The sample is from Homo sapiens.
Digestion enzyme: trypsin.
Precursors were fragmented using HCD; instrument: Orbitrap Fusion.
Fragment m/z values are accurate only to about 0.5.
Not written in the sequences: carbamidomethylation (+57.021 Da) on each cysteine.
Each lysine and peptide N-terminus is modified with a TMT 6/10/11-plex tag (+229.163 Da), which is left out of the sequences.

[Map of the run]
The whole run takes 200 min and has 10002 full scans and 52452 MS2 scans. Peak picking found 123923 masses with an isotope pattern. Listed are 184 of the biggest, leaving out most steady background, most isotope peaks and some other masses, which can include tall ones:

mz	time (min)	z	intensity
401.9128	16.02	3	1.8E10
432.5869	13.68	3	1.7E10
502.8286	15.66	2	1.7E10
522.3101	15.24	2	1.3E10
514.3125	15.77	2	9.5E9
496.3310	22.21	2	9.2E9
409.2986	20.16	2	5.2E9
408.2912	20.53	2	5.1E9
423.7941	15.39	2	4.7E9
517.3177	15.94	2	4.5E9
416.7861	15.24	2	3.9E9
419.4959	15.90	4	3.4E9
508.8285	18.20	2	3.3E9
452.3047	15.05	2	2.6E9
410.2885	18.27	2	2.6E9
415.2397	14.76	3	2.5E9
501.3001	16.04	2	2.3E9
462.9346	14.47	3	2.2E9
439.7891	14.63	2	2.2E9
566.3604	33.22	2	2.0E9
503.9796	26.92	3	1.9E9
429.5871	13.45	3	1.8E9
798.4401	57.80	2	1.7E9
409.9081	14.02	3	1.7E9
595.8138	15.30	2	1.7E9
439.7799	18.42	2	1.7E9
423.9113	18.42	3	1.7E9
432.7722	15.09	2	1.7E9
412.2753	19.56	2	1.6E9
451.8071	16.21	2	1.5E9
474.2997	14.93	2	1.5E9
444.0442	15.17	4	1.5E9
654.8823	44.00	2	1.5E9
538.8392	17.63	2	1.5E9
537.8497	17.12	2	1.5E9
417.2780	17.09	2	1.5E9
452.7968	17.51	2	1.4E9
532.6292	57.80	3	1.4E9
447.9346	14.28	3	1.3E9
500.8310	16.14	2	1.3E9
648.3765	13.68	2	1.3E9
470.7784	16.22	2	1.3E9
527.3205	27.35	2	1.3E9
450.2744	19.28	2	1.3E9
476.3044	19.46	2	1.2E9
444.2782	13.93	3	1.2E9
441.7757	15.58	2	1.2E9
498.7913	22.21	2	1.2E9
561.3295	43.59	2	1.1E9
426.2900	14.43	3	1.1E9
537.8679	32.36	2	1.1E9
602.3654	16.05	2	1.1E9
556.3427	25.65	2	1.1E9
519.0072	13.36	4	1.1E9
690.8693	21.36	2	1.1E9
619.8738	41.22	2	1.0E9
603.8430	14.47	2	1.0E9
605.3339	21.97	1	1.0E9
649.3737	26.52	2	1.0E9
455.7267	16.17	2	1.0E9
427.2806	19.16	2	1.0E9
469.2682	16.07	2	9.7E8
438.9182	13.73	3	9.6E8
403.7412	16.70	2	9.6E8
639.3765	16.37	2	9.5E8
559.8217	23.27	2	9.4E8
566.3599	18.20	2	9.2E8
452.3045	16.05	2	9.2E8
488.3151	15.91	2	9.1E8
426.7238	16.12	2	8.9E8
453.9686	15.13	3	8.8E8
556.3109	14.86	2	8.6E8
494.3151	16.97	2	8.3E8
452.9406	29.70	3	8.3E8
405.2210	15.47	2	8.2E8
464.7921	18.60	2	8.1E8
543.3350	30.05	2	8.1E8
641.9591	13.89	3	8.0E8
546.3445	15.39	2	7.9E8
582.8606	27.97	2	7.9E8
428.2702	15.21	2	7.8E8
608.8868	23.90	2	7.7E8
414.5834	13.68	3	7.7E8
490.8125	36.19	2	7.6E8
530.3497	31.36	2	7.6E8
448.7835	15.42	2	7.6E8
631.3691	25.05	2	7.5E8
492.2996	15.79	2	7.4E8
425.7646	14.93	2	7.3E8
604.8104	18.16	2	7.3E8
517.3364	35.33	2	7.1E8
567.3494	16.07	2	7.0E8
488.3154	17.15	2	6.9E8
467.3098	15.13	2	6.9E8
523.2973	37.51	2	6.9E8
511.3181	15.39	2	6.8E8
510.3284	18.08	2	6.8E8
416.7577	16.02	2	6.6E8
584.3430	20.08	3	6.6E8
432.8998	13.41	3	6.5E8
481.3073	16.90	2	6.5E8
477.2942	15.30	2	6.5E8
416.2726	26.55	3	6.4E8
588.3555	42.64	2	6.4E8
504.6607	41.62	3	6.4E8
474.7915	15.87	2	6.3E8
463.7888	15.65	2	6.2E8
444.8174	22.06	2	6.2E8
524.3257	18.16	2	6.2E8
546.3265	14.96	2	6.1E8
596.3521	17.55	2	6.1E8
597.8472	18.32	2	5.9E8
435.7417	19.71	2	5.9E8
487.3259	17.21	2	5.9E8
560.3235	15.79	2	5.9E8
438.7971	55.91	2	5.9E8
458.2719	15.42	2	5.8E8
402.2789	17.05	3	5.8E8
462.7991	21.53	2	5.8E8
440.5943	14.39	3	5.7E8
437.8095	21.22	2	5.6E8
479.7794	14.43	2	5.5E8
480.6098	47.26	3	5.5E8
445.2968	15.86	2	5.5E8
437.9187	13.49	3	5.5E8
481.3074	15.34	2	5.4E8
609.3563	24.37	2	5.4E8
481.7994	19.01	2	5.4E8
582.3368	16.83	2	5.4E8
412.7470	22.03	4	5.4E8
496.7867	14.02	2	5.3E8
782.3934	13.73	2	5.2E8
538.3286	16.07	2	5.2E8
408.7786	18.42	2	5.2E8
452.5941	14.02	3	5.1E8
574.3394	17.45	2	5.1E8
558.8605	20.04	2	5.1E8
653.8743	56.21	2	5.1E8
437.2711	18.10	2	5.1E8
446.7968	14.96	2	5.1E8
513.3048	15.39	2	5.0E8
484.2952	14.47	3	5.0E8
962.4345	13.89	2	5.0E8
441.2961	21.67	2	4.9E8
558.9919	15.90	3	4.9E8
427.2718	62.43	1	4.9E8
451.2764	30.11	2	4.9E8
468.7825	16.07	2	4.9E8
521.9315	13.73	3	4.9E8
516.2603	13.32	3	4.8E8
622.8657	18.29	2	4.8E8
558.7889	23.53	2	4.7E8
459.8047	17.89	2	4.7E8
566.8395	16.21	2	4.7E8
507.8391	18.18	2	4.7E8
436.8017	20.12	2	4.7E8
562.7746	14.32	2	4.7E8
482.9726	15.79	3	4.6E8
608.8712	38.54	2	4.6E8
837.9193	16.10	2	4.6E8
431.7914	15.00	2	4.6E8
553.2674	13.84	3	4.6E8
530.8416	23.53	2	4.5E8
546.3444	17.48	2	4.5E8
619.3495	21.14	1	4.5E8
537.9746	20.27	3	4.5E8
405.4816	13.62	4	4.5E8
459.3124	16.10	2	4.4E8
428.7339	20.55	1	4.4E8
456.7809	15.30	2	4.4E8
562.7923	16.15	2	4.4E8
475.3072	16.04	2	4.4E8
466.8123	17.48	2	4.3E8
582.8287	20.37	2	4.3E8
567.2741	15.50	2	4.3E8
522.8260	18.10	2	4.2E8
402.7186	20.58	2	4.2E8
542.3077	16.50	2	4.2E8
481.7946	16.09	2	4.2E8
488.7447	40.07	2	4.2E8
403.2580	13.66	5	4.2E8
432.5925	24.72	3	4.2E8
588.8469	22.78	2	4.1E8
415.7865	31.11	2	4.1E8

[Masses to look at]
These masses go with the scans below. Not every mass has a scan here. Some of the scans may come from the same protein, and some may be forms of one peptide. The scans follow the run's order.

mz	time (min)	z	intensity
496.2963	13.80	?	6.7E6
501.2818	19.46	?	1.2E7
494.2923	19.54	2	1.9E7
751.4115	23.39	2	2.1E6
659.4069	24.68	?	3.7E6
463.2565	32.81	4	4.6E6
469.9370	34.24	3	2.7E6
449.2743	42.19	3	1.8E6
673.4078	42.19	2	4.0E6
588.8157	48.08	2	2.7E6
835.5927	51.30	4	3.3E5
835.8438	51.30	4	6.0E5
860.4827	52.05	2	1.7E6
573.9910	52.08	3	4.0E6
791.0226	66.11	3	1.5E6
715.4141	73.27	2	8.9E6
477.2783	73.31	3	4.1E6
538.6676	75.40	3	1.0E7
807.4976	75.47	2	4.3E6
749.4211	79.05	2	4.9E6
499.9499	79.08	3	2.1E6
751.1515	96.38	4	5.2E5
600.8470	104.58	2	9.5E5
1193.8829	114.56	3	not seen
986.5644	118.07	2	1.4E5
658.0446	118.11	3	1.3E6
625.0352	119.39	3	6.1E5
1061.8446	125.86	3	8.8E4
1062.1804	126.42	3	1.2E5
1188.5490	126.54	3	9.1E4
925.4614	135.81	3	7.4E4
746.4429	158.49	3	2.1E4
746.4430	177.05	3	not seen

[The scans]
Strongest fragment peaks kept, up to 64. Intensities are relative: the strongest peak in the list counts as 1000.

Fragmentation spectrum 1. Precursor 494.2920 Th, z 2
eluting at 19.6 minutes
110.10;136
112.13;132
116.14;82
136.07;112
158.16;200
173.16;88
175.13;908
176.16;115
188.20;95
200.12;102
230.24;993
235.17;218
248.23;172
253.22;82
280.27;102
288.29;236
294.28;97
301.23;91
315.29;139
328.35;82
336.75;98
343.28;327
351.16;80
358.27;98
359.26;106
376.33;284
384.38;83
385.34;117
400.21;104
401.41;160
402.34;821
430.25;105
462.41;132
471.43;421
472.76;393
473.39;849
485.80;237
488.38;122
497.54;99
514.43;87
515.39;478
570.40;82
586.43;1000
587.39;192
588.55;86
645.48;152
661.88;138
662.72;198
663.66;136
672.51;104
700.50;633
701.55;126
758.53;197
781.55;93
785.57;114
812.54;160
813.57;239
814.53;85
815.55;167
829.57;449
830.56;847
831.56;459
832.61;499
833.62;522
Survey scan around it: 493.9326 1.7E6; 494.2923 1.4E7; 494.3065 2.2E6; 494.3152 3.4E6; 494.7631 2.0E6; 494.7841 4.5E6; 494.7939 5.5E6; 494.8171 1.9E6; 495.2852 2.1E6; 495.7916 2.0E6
Peptide call: GDALNLR 0.98
Source protein: Zinc finger and SCAN domain-containing protein 5C (ZSCAN5C, A6NGD5) (or a close relative)
Labelled peaks:
175.13	y1
288.29	y2
515.39	y4
586.43	y5
473.39	b3
700.50	b5
813.57	b6
158.16	y1-NH3
385.34	y3-NH3
384.38	b2-H2O or y3-H2O
402.34	y3 or b2
587.39	y5 M+1
814.53	b6 M+1

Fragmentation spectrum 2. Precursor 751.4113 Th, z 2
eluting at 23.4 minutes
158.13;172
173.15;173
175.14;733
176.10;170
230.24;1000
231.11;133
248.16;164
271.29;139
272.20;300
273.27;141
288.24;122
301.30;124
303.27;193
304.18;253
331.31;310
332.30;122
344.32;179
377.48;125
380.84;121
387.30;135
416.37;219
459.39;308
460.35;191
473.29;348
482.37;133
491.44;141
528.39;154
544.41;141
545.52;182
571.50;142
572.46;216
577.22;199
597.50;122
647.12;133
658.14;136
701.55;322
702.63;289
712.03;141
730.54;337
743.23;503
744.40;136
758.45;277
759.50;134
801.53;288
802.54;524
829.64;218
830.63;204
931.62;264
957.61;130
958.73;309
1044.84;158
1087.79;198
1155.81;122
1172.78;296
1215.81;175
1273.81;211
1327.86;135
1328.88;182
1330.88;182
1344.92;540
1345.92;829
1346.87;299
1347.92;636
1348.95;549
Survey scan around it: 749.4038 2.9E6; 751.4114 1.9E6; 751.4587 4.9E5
Peptide call: TQLEGAQEQIR 0.99
Source protein: EF-hand calcium-binding domain-containing protein 4A (CRACR2B, Q8N4Y2)
Labelled peaks:
175.14	y1
288.24	y2
416.37	y3
545.52	y4
801.53	y7
331.31	b1
459.39	b2
572.46	b3
701.55	b4
758.45	b5
829.64	b6
957.61	b7
1327.86	b10
271.29	y2-NH3
528.39	y4-NH3
303.27	a1
544.41	a3
759.50	b5 M+1

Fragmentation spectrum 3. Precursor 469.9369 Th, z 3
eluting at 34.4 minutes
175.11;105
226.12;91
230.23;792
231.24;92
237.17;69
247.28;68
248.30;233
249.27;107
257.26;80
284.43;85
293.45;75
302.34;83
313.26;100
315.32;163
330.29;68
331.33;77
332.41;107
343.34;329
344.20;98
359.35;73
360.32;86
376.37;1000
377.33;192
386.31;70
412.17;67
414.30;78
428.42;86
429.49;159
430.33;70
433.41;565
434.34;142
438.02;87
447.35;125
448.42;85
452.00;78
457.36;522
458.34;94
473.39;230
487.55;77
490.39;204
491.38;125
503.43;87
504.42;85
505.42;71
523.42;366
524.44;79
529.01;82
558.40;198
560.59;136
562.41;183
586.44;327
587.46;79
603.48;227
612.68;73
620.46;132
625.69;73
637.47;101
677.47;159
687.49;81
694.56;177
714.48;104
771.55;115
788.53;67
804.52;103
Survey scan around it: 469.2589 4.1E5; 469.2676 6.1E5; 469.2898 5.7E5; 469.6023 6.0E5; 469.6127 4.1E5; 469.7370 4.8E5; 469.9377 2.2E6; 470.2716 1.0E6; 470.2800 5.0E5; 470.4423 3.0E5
Peptide call: LNEQGNFK 0.99
Source protein: E3 ubiquitin-protein ligase RBBP6 (RBBP6, Q7Z6E9)
Labelled peaks:
376.37	y1
523.42	y2
637.47	y3
694.56	y4
343.34	b1
457.36	b2
586.44	b3
714.48	b4
771.55	b5
386.31	b5^2
359.35	y1-NH3
620.46	y3-NH3
677.47	y4-NH3
315.32	a1
558.40	a3
377.33	y1 M+1
458.34	b2 M+1
587.46	b3 M+1

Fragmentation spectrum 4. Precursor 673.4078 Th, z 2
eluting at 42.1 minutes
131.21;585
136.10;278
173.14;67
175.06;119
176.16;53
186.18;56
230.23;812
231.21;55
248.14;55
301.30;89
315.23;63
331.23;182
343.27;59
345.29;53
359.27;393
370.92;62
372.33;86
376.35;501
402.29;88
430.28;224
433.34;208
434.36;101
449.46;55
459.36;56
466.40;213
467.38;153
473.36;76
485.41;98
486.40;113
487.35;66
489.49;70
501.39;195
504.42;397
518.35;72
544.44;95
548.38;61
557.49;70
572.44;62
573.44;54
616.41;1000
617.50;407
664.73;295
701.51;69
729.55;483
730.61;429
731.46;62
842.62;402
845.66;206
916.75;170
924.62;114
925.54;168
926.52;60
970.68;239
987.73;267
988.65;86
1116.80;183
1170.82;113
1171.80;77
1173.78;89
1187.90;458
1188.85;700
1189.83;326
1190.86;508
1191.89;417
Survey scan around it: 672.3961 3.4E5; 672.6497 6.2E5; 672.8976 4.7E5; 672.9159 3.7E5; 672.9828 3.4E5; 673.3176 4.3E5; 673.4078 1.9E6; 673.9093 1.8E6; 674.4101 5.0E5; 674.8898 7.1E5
Peptide call: EAADIIQK 0.99
Source protein: Exocyst complex component 5 (EXOC5, O00471)
Labelled peaks:
376.35	y1
504.42	y2
730.61	y4
845.66	y5
916.75	y6
987.73	y7
359.27	b1
430.28	b2
501.39	b3
616.41	b4
729.55	b5
842.62	b6
970.68	b7
486.40	y2-H2O
485.41	y7-H2O^2
331.23	a1
402.29	a2
473.36	a3
701.51	a5
664.73	prec-H2O^2
731.46	y4 M+1
988.65	y7 M+1

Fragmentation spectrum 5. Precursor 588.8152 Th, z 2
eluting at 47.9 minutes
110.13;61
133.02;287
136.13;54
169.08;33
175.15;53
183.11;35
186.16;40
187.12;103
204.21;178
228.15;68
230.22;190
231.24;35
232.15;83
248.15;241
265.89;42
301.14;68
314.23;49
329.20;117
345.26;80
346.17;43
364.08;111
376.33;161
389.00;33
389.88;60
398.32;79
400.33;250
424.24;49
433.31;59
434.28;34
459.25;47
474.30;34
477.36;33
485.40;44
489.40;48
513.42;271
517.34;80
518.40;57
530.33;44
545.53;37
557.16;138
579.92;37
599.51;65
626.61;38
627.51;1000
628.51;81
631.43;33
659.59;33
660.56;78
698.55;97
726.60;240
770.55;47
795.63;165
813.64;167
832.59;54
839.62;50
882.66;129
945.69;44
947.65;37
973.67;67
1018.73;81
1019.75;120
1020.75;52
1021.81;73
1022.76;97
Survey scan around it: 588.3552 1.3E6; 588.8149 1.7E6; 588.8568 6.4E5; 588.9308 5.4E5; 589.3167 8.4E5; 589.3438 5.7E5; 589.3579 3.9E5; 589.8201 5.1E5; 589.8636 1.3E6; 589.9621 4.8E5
Peptide call: VALNVSCAN 0.99
Source protein: Copine-3 (CPNE3, O75131)
Labelled peaks:
133.02	y1
204.21	y2
364.08	y3
329.20	b1
400.33	b2
513.42	b3
627.51	b4
726.60	b5
813.64	b6
973.67	b7
186.16	y2-H2O
187.12	y2-NH3
433.31	y4-H2O
795.63	b6-H2O
485.40	a3
599.51	a4
698.55	a5
579.92	prec-H2O^2
628.51	b4 M+1

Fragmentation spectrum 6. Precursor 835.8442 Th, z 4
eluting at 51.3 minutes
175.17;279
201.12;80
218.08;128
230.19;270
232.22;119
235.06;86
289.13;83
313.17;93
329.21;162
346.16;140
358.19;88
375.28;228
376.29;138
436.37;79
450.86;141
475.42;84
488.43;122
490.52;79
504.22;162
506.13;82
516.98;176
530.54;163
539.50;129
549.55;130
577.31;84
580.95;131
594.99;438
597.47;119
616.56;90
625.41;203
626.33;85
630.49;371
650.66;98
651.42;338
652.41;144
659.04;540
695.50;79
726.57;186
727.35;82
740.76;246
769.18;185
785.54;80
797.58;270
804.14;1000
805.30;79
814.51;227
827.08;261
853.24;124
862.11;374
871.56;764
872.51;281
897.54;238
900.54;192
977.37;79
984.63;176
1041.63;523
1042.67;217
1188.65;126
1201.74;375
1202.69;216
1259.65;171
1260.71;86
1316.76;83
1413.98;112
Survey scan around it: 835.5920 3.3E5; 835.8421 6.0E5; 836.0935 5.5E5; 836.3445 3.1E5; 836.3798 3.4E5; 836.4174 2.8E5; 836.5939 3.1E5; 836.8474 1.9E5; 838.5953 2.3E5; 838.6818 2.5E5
Peptide call: GGSGHCDCQAGYGGEACGQCGLGYFEAER via the M+1 peak 0.99
Source protein: Protein disulfide isomerase CRELD1 (CRELD1, Q96HD1)
Labelled peaks:
175.17	y1
375.28	y3
504.22	y4
651.42	y5
814.51	y6
871.56	y7
436.37	y7^2
984.63	y8
1041.63	y9
1201.74	y10
488.43	b4
625.41	b5
785.54	b6
900.54	b7
450.86	b7^2
1188.65	b9
594.99	b9^2
1259.65	b10
630.49	b10^2
1316.76	b11
659.04	b11^2
769.18	b13^2
797.58	b14^2
862.11	b15^2
897.54	b16^2
977.37	b17^2
597.47	a5
626.33	b5 M+1
652.41	y5 M+1
1042.67	y9 M+1
1202.69	y10 M+1
1260.71	b10 M+1

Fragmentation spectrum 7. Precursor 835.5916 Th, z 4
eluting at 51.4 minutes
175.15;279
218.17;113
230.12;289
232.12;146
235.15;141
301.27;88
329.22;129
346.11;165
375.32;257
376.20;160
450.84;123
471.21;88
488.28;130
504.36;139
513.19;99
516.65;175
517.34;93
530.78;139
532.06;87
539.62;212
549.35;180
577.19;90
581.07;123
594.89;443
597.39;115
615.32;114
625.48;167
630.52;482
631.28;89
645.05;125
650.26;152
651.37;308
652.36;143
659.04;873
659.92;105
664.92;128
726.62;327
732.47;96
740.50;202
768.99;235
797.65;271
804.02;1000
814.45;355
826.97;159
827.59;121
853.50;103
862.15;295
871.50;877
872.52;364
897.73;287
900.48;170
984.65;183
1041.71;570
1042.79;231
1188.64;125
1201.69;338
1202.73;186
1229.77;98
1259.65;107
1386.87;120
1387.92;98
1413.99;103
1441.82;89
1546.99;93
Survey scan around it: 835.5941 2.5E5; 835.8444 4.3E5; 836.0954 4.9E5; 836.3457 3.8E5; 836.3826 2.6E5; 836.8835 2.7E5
Peptide call: GGSGHCDCQAGYGGEACGQCGLGYFEAER 0.99
Source protein: Protein disulfide isomerase CRELD1 (CRELD1, Q96HD1)
Labelled peaks:
175.15	y1
375.32	y3
504.36	y4
651.37	y5
814.45	y6
871.50	y7
984.65	y8
1041.71	y9
1201.69	y10
488.28	b4
625.48	b5
900.48	b7
450.84	b7^2
530.78	b8^2
1188.64	b9
594.89	b9^2
1259.65	b10
630.52	b10^2
659.04	b11^2
740.50	b12^2
768.99	b13^2
797.65	b14^2
862.15	b15^2
897.73	b16^2
597.39	a5
652.36	y5 M+1
872.52	y7 M+1
1042.79	y9 M+1
1202.73	y10 M+1

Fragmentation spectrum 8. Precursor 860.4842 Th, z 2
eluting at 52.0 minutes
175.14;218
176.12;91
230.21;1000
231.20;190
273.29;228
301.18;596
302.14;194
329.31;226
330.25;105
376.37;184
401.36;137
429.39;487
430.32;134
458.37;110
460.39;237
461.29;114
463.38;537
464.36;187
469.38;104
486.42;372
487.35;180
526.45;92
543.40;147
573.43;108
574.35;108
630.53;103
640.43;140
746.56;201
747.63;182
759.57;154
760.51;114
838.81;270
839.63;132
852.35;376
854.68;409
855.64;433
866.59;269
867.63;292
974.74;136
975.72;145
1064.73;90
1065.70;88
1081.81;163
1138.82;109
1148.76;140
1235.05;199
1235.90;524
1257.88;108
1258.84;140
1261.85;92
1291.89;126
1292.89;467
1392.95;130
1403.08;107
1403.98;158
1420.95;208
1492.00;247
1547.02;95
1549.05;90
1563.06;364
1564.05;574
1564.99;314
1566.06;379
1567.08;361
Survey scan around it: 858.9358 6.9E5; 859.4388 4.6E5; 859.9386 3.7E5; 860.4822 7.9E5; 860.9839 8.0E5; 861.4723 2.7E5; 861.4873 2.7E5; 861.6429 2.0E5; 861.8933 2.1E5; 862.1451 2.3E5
Peptide call: AQGPGPEPTLGPLTR 0.99
Source protein: Transmembrane prolyl 4-hydroxylase (P4HTM, Q9NXG6)
Labelled peaks:
175.14	y1
543.40	y5
854.68	y8
1291.89	y13
301.18	b1
429.39	b2
640.43	b5
866.59	b7
1064.73	b9
526.45	y5-NH3
273.29	a1
401.36	a2
458.37	a3
469.38	b3-NH3 or y4-NH3
486.42	y4 or b3
430.32	b2 M+1

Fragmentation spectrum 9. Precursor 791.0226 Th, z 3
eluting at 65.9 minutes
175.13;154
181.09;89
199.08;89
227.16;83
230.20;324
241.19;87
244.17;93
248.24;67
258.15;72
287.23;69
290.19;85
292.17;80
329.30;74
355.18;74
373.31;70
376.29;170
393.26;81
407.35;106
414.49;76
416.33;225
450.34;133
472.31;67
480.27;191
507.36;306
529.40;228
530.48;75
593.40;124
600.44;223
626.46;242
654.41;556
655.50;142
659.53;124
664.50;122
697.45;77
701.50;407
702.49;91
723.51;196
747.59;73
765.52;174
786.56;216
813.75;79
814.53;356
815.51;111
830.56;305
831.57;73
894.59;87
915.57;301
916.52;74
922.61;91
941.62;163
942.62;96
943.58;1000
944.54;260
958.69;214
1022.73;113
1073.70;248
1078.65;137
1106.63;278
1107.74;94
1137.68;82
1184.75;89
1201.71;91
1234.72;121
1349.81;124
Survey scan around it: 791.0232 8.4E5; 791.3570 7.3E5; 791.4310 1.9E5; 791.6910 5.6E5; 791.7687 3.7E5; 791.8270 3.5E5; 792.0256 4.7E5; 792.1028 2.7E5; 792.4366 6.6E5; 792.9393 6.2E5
Peptide call: GYGFCEYQDQETALSAM(ox)R 0.99
Source protein: Cleavage stimulation factor subunit 2 (CSTF2, P33240) (or a close relative)
Labelled peaks:
175.13	y1
393.26	y3
480.27	y4
593.40	y5
664.50	y6
765.52	y7
894.59	y8
1022.73	y9
1137.68	y10
287.23	b1
450.34	b2
507.36	b3
654.41	b4
814.53	b5
943.58	b6
472.31	b6^2
1106.63	b7
1234.72	b8
1349.81	b9
376.29	y3-NH3
747.59	y7-H2O
626.46	a4
786.56	a5
915.57	a6
1078.65	a7
655.50	b4 M+1
815.51	b5 M+1
944.54	b6 M+1
1107.74	b7 M+1

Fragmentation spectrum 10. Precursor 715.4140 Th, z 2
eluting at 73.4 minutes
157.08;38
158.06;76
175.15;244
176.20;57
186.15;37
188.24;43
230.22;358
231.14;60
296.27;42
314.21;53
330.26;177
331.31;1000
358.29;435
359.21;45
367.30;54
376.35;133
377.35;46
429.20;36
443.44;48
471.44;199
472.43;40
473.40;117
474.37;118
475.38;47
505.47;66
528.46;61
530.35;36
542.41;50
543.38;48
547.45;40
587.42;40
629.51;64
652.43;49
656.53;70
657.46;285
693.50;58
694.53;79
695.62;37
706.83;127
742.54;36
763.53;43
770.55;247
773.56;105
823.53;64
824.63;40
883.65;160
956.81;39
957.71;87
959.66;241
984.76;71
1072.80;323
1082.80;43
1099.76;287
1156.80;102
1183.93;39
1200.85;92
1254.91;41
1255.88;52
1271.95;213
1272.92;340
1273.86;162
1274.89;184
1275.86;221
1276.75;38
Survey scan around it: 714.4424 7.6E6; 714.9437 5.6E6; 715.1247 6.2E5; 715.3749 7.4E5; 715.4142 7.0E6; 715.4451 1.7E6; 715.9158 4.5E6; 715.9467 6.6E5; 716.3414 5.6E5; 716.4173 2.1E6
Peptide call: QLGELLTDGVR 0.99
Source protein: Interferon regulatory factor 2-binding protein 1 (IRF2BP1, Q8IU81)
Labelled peaks:
175.15	y1
331.31	y3
547.45	y5
773.56	y7
959.66	y9
1072.80	y10
358.29	b1
471.44	b2
528.46	b3
657.46	b4
770.55	b5
883.65	b6
984.76	b7
1099.76	b8
1156.80	b9
1255.88	b10
314.21	y3-NH3
530.35	y5-NH3
1082.80	b8-NH3
330.26	a1
443.44	a2
629.51	a4
742.54	a5
706.83	prec-H2O^2
359.21	b1 M+1
472.43	b2 M+1

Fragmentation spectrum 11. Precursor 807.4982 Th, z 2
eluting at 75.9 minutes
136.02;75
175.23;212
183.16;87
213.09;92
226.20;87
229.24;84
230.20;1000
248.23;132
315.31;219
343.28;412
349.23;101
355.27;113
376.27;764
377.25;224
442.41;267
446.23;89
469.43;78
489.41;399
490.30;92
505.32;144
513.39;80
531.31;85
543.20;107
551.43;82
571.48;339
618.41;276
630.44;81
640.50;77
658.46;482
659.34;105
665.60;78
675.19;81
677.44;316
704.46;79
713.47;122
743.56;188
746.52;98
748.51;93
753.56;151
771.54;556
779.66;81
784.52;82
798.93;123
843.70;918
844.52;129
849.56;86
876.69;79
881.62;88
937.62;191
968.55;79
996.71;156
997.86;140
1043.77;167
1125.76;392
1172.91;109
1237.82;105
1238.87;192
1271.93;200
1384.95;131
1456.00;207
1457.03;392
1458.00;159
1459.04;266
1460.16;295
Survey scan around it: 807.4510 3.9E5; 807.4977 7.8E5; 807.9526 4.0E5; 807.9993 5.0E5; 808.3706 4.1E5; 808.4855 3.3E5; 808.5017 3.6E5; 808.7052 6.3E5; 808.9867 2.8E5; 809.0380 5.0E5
Peptide call: LVESLPQEIK 0.99
Source protein: Large ribosomal subunit protein bL12m (MRPL12, P52815)
Labelled peaks:
376.27	y1
489.41	y2
618.41	y3
746.52	y4
843.70	y5
1043.77	y7
1172.91	y8
1271.93	y9
343.28	b1
442.41	b2
571.48	b3
658.46	b4
771.54	b5
996.71	b7
1125.76	b8
1238.87	b9
513.39	y7-H2O^2
640.50	b4-H2O
753.56	b5-H2O
315.31	a1
630.44	a4
743.56	a5
968.55	a7
377.25	y1 M+1
490.30	y2 M+1
659.34	b4 M+1
844.52	y5 M+1

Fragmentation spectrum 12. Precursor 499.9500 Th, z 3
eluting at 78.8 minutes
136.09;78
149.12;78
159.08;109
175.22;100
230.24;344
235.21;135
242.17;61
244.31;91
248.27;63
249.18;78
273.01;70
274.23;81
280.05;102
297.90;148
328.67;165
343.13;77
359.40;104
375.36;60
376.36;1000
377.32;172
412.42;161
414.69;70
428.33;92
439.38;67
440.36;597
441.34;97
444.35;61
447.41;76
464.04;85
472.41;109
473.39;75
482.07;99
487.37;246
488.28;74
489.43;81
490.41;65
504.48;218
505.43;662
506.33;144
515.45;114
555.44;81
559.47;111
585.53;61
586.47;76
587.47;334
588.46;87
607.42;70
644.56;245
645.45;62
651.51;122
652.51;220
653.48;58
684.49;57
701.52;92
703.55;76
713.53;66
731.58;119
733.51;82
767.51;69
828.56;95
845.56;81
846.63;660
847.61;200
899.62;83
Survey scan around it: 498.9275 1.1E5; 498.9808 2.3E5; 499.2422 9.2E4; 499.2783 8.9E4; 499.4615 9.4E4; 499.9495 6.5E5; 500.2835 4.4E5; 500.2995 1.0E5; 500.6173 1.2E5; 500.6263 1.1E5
Peptide call: PLFGSDFEK 0.99
Source protein: Interferon regulatory factor 2-binding protein 1 (IRF2BP1, Q8IU81)
Labelled peaks:
376.36	y1
505.43	y2
652.51	y3
767.51	y4
586.47	y8^2
440.36	b2
587.47	b3
644.56	b4
731.58	b5
846.63	b6
359.40	y1-NH3
487.37	y2-H2O
375.36	y4-H2O^2
447.41	y6-H2O^2
713.53	b5-H2O
828.56	b6-H2O
412.42	a2
559.47	a3
377.32	y1 M+1
441.34	b2 M+1
488.28	y2-H2O M+1
506.33	y2 M+1
588.46	b3 M+1
645.45	b4 M+1
653.48	y3 M+1
847.61	b6 M+1

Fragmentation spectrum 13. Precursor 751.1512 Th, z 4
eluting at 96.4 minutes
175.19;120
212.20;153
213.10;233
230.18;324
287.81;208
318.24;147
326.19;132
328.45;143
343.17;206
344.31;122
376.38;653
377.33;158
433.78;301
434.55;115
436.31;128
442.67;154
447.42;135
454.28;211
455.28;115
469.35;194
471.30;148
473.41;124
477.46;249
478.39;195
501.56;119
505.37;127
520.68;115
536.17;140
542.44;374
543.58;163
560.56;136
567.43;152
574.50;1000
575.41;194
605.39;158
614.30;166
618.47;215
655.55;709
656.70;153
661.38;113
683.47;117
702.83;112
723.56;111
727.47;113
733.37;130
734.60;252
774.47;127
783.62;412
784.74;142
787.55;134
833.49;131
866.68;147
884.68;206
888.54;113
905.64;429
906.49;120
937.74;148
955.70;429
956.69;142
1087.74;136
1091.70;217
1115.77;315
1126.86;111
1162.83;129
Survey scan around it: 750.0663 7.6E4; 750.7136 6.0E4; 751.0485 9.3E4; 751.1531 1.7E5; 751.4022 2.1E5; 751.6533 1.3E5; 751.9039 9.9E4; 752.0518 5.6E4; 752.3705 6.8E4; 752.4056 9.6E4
Peptide call: IQALQTACPDLQLSAASVGNCPTK 0.99
Source protein: Pericentriolar material 1 protein (PCM1, Q15154)
Labelled peaks:
376.38	y1
477.46	y2
574.50	y3
287.81	y3^2
734.60	y4
905.64	y6
1091.70	y8
1162.83	y9
542.44	b3
655.55	b4
783.62	b5
884.68	b6
955.70	b7
1115.77	b8
888.54	y6-NH3
866.68	b6-H2O
1087.74	a8
377.33	y1 M+1
543.58	b3 M+1
575.41	y3 M+1
656.70	b4 M+1
784.74	b5 M+1
906.49	y6 M+1
956.69	b7 M+1

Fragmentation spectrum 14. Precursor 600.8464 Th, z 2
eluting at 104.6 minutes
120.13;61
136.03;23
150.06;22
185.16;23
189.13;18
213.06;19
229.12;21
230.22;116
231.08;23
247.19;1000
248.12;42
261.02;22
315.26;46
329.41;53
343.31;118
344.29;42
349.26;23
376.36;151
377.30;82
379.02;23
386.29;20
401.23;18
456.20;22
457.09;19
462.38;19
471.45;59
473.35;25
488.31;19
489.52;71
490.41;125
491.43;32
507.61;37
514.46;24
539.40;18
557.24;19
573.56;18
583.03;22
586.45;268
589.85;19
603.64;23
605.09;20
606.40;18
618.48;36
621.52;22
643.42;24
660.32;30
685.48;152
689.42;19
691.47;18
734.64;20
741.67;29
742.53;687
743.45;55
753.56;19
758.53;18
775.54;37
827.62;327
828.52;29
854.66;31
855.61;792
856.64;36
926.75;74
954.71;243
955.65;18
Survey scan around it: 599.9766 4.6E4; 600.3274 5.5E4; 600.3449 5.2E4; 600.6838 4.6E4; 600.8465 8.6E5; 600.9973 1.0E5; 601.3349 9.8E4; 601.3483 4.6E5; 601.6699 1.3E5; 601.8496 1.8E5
Peptide call: IQDVGLVPM 0.99
Source protein: Large ribosomal subunit protein bL12m (MRPL12, P52815)
Labelled peaks:
150.06	y1
247.19	y2
343.31	b1
471.45	b2
586.45	b3
685.48	b4
742.53	b5
855.61	b6
954.71	b7
229.12	y2-H2O
230.22	y2-NH3
315.26	a1
827.62	a6
743.45	b5 M+1
856.64	b6 M+1
955.65	b7 M+1

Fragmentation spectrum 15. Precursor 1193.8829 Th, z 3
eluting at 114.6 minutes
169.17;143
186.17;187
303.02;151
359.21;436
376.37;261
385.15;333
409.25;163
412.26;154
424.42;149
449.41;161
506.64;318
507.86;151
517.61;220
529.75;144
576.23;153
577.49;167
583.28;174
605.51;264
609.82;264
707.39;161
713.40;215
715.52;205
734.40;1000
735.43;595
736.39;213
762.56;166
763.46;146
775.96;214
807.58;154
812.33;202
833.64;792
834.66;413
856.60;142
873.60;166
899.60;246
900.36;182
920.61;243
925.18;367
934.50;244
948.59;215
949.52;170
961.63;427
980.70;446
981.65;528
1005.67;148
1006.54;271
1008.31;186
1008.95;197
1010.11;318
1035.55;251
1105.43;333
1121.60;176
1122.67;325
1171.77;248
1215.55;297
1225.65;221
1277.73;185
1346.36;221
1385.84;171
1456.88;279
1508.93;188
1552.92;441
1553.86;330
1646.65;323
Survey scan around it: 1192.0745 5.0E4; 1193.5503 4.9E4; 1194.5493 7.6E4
Peptide call: EFVEVFPM(ox)QDSGADGTAPAFDSTTANMNLDR via the M+1 peak 0.90
Source protein: Inositol 1,4,5-trisphosphate-gated calcium channel ITPR3 (ITPR3, Q14573)
Labelled peaks:
517.61	y4
762.56	y6
934.50	y8
1035.55	y9
1122.67	y10
1552.92	y14
812.33	y15^2
359.21	b1
506.64	b2
605.51	b3
734.40	b4
980.70	b6
1171.77	b20^2
577.49	a3
833.64	y7 or b5
735.43	b4 M+1
1553.86	y14 M+1

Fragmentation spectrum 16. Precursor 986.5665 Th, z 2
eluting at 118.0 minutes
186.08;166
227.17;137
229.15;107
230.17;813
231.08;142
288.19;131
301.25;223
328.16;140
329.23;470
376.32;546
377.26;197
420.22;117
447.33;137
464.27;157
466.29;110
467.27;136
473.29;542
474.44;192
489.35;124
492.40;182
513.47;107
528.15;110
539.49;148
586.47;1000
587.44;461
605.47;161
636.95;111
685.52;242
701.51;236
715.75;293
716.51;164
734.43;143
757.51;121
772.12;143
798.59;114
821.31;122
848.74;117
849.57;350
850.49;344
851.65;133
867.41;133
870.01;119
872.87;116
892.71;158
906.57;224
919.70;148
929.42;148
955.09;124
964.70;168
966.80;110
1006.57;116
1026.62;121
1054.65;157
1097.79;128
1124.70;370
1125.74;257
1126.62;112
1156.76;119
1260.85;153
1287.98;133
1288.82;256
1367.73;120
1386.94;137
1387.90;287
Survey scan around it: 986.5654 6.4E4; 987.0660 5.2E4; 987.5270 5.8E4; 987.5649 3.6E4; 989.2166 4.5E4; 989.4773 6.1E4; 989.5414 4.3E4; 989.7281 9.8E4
Peptide call: VYLEDGFAYVPLK 0.99
Source protein: DNA primase large subunit (PRIM2, P49643)
Labelled peaks:
376.32	y1
489.35	y2
586.47	y3
685.52	y4
848.74	y5
919.70	y6
1367.73	y10
329.23	b1
492.40	b2
605.47	b3
734.43	b4
849.57	b5
906.57	b6
1124.70	b8
301.25	a1
377.26	y1 M+1
587.44	y3 M+1
1125.74	b8 M+1

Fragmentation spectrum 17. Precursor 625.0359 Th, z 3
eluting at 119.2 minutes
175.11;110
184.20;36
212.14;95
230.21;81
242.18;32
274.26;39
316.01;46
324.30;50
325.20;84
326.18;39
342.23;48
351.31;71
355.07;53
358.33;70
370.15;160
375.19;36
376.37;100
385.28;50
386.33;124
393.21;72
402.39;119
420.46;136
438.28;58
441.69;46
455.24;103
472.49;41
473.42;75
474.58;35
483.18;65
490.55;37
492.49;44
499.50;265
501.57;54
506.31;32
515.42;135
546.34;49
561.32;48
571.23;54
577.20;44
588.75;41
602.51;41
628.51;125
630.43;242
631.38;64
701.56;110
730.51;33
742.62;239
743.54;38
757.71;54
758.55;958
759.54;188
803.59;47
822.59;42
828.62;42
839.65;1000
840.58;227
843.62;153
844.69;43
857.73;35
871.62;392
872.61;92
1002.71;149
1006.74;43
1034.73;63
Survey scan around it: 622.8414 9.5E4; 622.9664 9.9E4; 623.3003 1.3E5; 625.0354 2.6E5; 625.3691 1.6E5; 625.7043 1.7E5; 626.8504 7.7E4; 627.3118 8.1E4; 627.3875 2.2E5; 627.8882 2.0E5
Peptide call: GVLMAGLYPNLIQVR 0.99
Source protein: Isoform 2 of ATP-dependent RNA helicase DHX30 (DHX30, Q7L2E3-2) (or a close relative)
Labelled peaks:
175.11	y1
274.26	y2
402.39	y3
515.42	y4
628.51	y5
742.62	y6
839.65	y7
420.46	y7^2
1002.71	y8
386.33	b2
499.50	b3
630.43	b4
701.56	b5
758.55	b6
871.62	b7
1034.73	b8
385.28	y3-NH3
822.59	y7-NH3
358.33	a2
602.51	a4
730.51	a6
631.38	b4 M+1
743.54	y6 M+1
759.54	b6 M+1
840.58	y7 M+1
872.61	b7 M+1

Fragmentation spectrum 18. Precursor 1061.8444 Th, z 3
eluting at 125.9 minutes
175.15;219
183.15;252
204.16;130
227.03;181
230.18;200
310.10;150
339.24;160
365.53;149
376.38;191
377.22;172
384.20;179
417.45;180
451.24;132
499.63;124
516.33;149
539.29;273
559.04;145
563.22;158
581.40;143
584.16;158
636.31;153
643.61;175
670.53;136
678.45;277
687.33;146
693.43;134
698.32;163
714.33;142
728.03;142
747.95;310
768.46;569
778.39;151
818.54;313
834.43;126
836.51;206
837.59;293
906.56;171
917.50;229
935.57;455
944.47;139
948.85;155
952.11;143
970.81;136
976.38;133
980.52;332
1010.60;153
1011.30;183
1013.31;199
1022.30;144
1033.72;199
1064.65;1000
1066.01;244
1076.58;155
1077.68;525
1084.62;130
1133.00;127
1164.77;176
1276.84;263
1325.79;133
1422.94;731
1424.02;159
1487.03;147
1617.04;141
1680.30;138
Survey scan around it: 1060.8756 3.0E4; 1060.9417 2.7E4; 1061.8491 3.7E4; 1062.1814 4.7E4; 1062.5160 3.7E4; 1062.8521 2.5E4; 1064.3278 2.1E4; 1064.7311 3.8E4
Peptide call: YLGDASVEPDPLQM(ox)PTFPPDYGFPER 0.99
Source protein: NADH dehydrogenase [ubiquinone] 1 beta subcomplex subunit 7 (NDUFB7, P17568)
Labelled peaks:
175.15	y1
768.46	y6
980.52	y8
1077.68	y9
539.29	y9^2
1325.79	y11
1422.94	y12
678.45	b4
836.51	b6
935.57	b7
1064.65	b8
581.40	b9^2
1276.84	b10
818.54	b6-H2O
917.50	b7-H2O
1424.02	y12 M+1

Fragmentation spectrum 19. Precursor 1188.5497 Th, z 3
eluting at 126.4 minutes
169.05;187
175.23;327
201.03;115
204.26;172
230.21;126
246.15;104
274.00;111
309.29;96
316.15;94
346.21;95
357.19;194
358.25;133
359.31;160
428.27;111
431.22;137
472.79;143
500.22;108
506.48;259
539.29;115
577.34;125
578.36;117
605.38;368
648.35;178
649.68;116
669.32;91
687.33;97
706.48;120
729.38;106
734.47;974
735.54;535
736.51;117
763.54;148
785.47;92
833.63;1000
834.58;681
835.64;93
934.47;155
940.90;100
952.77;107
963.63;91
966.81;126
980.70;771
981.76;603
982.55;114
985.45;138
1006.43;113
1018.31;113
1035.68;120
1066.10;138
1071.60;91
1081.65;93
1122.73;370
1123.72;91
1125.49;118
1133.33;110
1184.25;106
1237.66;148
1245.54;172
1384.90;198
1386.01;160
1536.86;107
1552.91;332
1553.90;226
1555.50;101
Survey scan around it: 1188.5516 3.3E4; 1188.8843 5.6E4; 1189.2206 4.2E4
Peptide call: EFVEVFPMQDSGADGTAPAFDSTTANMNLDR via the M+1 peak 0.90
Source protein: Inositol 1,4,5-trisphosphate-gated calcium channel ITPR3 (ITPR3, Q14573)
Labelled peaks:
175.23	y1
648.35	y5
934.47	y8
1035.68	y9
1122.73	y10
1237.66	y11
1384.90	y12
1552.91	y14
359.31	b1
506.48	b2
605.38	b3
734.47	b4
980.70	b6
1006.43	b17^2
577.34	a3
706.48	a4
833.63	y7 or b5
735.54	b4 M+1
981.76	b6 M+1
1123.72	y10 M+1
1386.01	y12 M+1
1553.90	y14 M+1

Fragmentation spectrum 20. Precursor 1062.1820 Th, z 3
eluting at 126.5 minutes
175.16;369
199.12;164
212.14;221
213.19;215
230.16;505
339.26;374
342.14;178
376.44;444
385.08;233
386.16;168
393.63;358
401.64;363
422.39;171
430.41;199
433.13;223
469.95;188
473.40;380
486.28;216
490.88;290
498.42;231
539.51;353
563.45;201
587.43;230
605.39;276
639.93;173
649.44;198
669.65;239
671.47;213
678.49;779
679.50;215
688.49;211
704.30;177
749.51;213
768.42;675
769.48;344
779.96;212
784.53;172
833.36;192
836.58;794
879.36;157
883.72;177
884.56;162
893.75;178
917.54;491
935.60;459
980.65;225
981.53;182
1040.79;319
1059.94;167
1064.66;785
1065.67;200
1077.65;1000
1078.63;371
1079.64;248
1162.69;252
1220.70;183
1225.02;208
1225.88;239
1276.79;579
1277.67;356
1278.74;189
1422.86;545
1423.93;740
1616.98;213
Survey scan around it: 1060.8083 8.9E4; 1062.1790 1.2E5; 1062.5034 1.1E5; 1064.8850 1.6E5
Peptide call: YLGDASVEPDPLQM(ox)PTFPPDYGFPER via the M+1 peak 0.99
Source protein: NADH dehydrogenase [ubiquinone] 1 beta subcomplex subunit 7 (NDUFB7, P17568)
Labelled peaks:
175.16	y1
605.39	y5
768.42	y6
385.08	y6^2
490.88	y8^2
1077.65	y9
539.51	y9^2
1422.86	y12
563.45	b3
678.49	b4
749.51	b5
836.58	b6
935.60	b7
1064.66	b8
1276.79	b10
587.43	y5-H2O
917.54	b7-H2O
980.65	y8 or b16^2
679.50	b4 M+1
769.48	y6 M+1
1065.67	b8 M+1
1078.63	y9 M+1
1277.67	b10 M+1

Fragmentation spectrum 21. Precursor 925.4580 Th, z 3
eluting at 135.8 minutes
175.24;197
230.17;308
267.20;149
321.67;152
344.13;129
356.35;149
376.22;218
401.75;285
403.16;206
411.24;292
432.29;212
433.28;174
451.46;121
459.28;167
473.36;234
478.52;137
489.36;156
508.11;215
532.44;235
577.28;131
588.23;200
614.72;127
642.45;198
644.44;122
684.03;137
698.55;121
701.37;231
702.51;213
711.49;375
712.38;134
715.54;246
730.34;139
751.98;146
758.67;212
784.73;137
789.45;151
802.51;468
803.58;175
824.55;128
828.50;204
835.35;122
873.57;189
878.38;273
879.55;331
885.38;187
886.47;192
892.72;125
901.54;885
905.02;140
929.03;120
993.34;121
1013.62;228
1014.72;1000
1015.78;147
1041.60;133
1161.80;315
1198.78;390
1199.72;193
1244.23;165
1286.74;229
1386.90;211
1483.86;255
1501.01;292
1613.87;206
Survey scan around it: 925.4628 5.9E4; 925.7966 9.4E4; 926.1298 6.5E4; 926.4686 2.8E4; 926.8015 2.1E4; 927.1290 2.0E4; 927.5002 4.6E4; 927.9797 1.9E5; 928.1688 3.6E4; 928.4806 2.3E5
Peptide call: SDPLCVLFLNTSGQQW(kyn)YEVER 0.85
Source protein: Copine-3 (CPNE3, O75131)
Labelled peaks:
175.24	y1
403.16	y3
532.44	y4
885.38	y6
1013.62	y7
1198.78	y9
1386.90	y11
1501.01	y12
1613.87	y13
432.29	b2
642.45	b4
802.51	b5
901.54	b6
1014.72	b7
1161.80	b8
803.58	b5 M+1
1015.78	b7 M+1
1199.72	y9 M+1

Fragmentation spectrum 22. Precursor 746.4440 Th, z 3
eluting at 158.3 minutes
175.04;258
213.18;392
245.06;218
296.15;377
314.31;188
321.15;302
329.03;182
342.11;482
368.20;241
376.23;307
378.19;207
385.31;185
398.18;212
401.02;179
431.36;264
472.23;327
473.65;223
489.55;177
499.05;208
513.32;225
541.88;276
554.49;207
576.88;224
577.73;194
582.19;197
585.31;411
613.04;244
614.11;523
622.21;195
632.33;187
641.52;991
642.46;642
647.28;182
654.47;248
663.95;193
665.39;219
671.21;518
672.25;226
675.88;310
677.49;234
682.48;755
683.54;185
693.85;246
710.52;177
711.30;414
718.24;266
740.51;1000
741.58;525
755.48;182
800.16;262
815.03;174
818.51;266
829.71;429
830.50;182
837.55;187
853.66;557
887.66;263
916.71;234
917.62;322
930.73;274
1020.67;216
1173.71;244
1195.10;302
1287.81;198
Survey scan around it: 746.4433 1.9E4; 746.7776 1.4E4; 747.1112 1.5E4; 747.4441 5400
Peptide call: GILQVLPDEITFPLSPLR 0.99
Source protein: Isoform 5 of Synaptotagmin-like protein 2 (SYTL2, Q9HCH5-7)
Labelled peaks:
175.04	y1
385.31	y3
472.23	y4
585.31	y5
682.48	y6
342.11	y6^2
829.71	y7
930.73	y8
1287.81	y11
641.52	b4
853.66	b6
654.47	b10^2
665.39	y6-NH3
683.54	y6 M+1

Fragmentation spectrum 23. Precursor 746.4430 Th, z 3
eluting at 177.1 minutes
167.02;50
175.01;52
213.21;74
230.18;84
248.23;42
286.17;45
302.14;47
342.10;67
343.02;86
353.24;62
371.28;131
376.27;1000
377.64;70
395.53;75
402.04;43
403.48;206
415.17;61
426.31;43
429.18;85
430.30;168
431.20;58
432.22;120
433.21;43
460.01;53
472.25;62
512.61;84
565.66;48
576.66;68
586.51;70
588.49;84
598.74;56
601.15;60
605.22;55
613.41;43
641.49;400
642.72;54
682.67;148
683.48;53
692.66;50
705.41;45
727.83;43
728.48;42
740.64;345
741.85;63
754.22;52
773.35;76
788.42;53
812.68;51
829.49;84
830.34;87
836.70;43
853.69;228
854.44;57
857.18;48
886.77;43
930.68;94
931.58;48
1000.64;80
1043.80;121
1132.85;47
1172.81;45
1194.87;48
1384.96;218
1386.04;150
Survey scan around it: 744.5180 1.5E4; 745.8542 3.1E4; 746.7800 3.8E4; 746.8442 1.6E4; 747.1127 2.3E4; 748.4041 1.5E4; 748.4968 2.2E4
The same precursor as scan 22, but 19 min later. Recurring here: that scan's b4, b6, y6, y7 and y8.
Peptide call: GILQVLPDEITFPLSPLR 0.99
Source protein: Isoform 5 of Synaptotagmin-like protein 2 (SYTL2, Q9HCH5-7)
Labelled peaks:
682.67	y6
829.49	y7
930.68	y8
1043.80	y9
1172.81	y10
1384.96	y12
641.49	b4
853.69	b6
1194.87	b9
812.68	y7-NH3
836.70	b6-NH3
683.48	y6 M+1
931.58	y8 M+1
1386.04	y12 M+1

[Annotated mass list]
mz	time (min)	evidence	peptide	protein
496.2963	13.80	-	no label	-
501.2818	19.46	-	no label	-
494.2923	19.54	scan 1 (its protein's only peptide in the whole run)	GDALNLR	ZSCAN5C (or a close relative) (rests on one peptide)
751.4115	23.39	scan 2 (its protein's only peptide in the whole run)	TQLEGAQEQIR	CRACR2B (rests on one peptide)
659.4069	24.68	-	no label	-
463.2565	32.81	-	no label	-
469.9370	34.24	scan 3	LNEQGNFK	RBBP6
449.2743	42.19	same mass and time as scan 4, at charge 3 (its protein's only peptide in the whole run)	EAADIIQK	EXOC5 (rests on one peptide)
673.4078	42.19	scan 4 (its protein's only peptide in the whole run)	EAADIIQK	EXOC5 (rests on one peptide)
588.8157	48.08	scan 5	VALNVSCAN	CPNE3
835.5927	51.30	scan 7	GGSGHCDCQAGYGGEACGQCGLGYFEAER	CRELD1
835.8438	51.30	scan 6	GGSGHCDCQAGYGGEACGQCGLGYFEAER via the M+1 peak	CRELD1
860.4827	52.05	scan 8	AQGPGPEPTLGPLTR	P4HTM
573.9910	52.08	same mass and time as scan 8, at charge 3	AQGPGPEPTLGPLTR	P4HTM
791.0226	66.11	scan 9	GYGFCEYQDQETALSAM(ox)R	CSTF2 (or a close relative)
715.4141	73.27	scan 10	QLGELLTDGVR	IRF2BP1
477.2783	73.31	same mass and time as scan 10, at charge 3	QLGELLTDGVR	IRF2BP1
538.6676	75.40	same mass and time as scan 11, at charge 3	LVESLPQEIK	MRPL12
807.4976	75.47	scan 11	LVESLPQEIK	MRPL12
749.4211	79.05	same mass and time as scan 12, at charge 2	PLFGSDFEK	IRF2BP1
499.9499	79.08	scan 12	PLFGSDFEK	IRF2BP1
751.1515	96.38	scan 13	IQALQTACPDLQLSAASVGNCPTK	PCM1
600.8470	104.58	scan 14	IQDVGLVPM	MRPL12
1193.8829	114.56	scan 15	EFVEVFPM(ox)QDSGADGTAPAFDSTTANMNLDR via the M+1 peak	ITPR3
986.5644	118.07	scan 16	VYLEDGFAYVPLK	PRIM2
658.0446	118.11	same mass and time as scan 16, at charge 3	VYLEDGFAYVPLK	PRIM2
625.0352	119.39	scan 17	GVLMAGLYPNLIQVR	DHX30 (or a close relative)
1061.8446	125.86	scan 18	YLGDASVEPDPLQM(ox)PTFPPDYGFPER	NDUFB7
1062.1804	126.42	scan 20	YLGDASVEPDPLQM(ox)PTFPPDYGFPER via the M+1 peak	NDUFB7
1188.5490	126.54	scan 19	EFVEVFPMQDSGADGTAPAFDSTTANMNLDR via the M+1 peak	ITPR3
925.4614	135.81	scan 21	SDPLCVLFLNTSGQQW(kyn)YEVER	CPNE3
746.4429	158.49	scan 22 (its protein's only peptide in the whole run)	GILQVLPDEITFPLSPLR	SYTL2 (rests on one peptide)
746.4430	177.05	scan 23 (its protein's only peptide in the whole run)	GILQVLPDEITFPLSPLR	SYTL2 (rests on one peptide)

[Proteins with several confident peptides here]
- Scans 5 and 21: 2 peptides of Copine-3 (CPNE3, O75131). These scans cover residues 9-17 and 27-47 of its 537 residues.
- Scans 10 and 12: 2 peptides of Interferon regulatory factor 2-binding protein 1 (IRF2BP1, Q8IU81). These scans cover residues 190-198 and 329-339 of its 584 residues.
- Scans 11 and 14: 2 peptides of Large ribosomal subunit protein bL12m (MRPL12, P52815). These scans cover residues 92-100 and 164-173 of its 198 residues.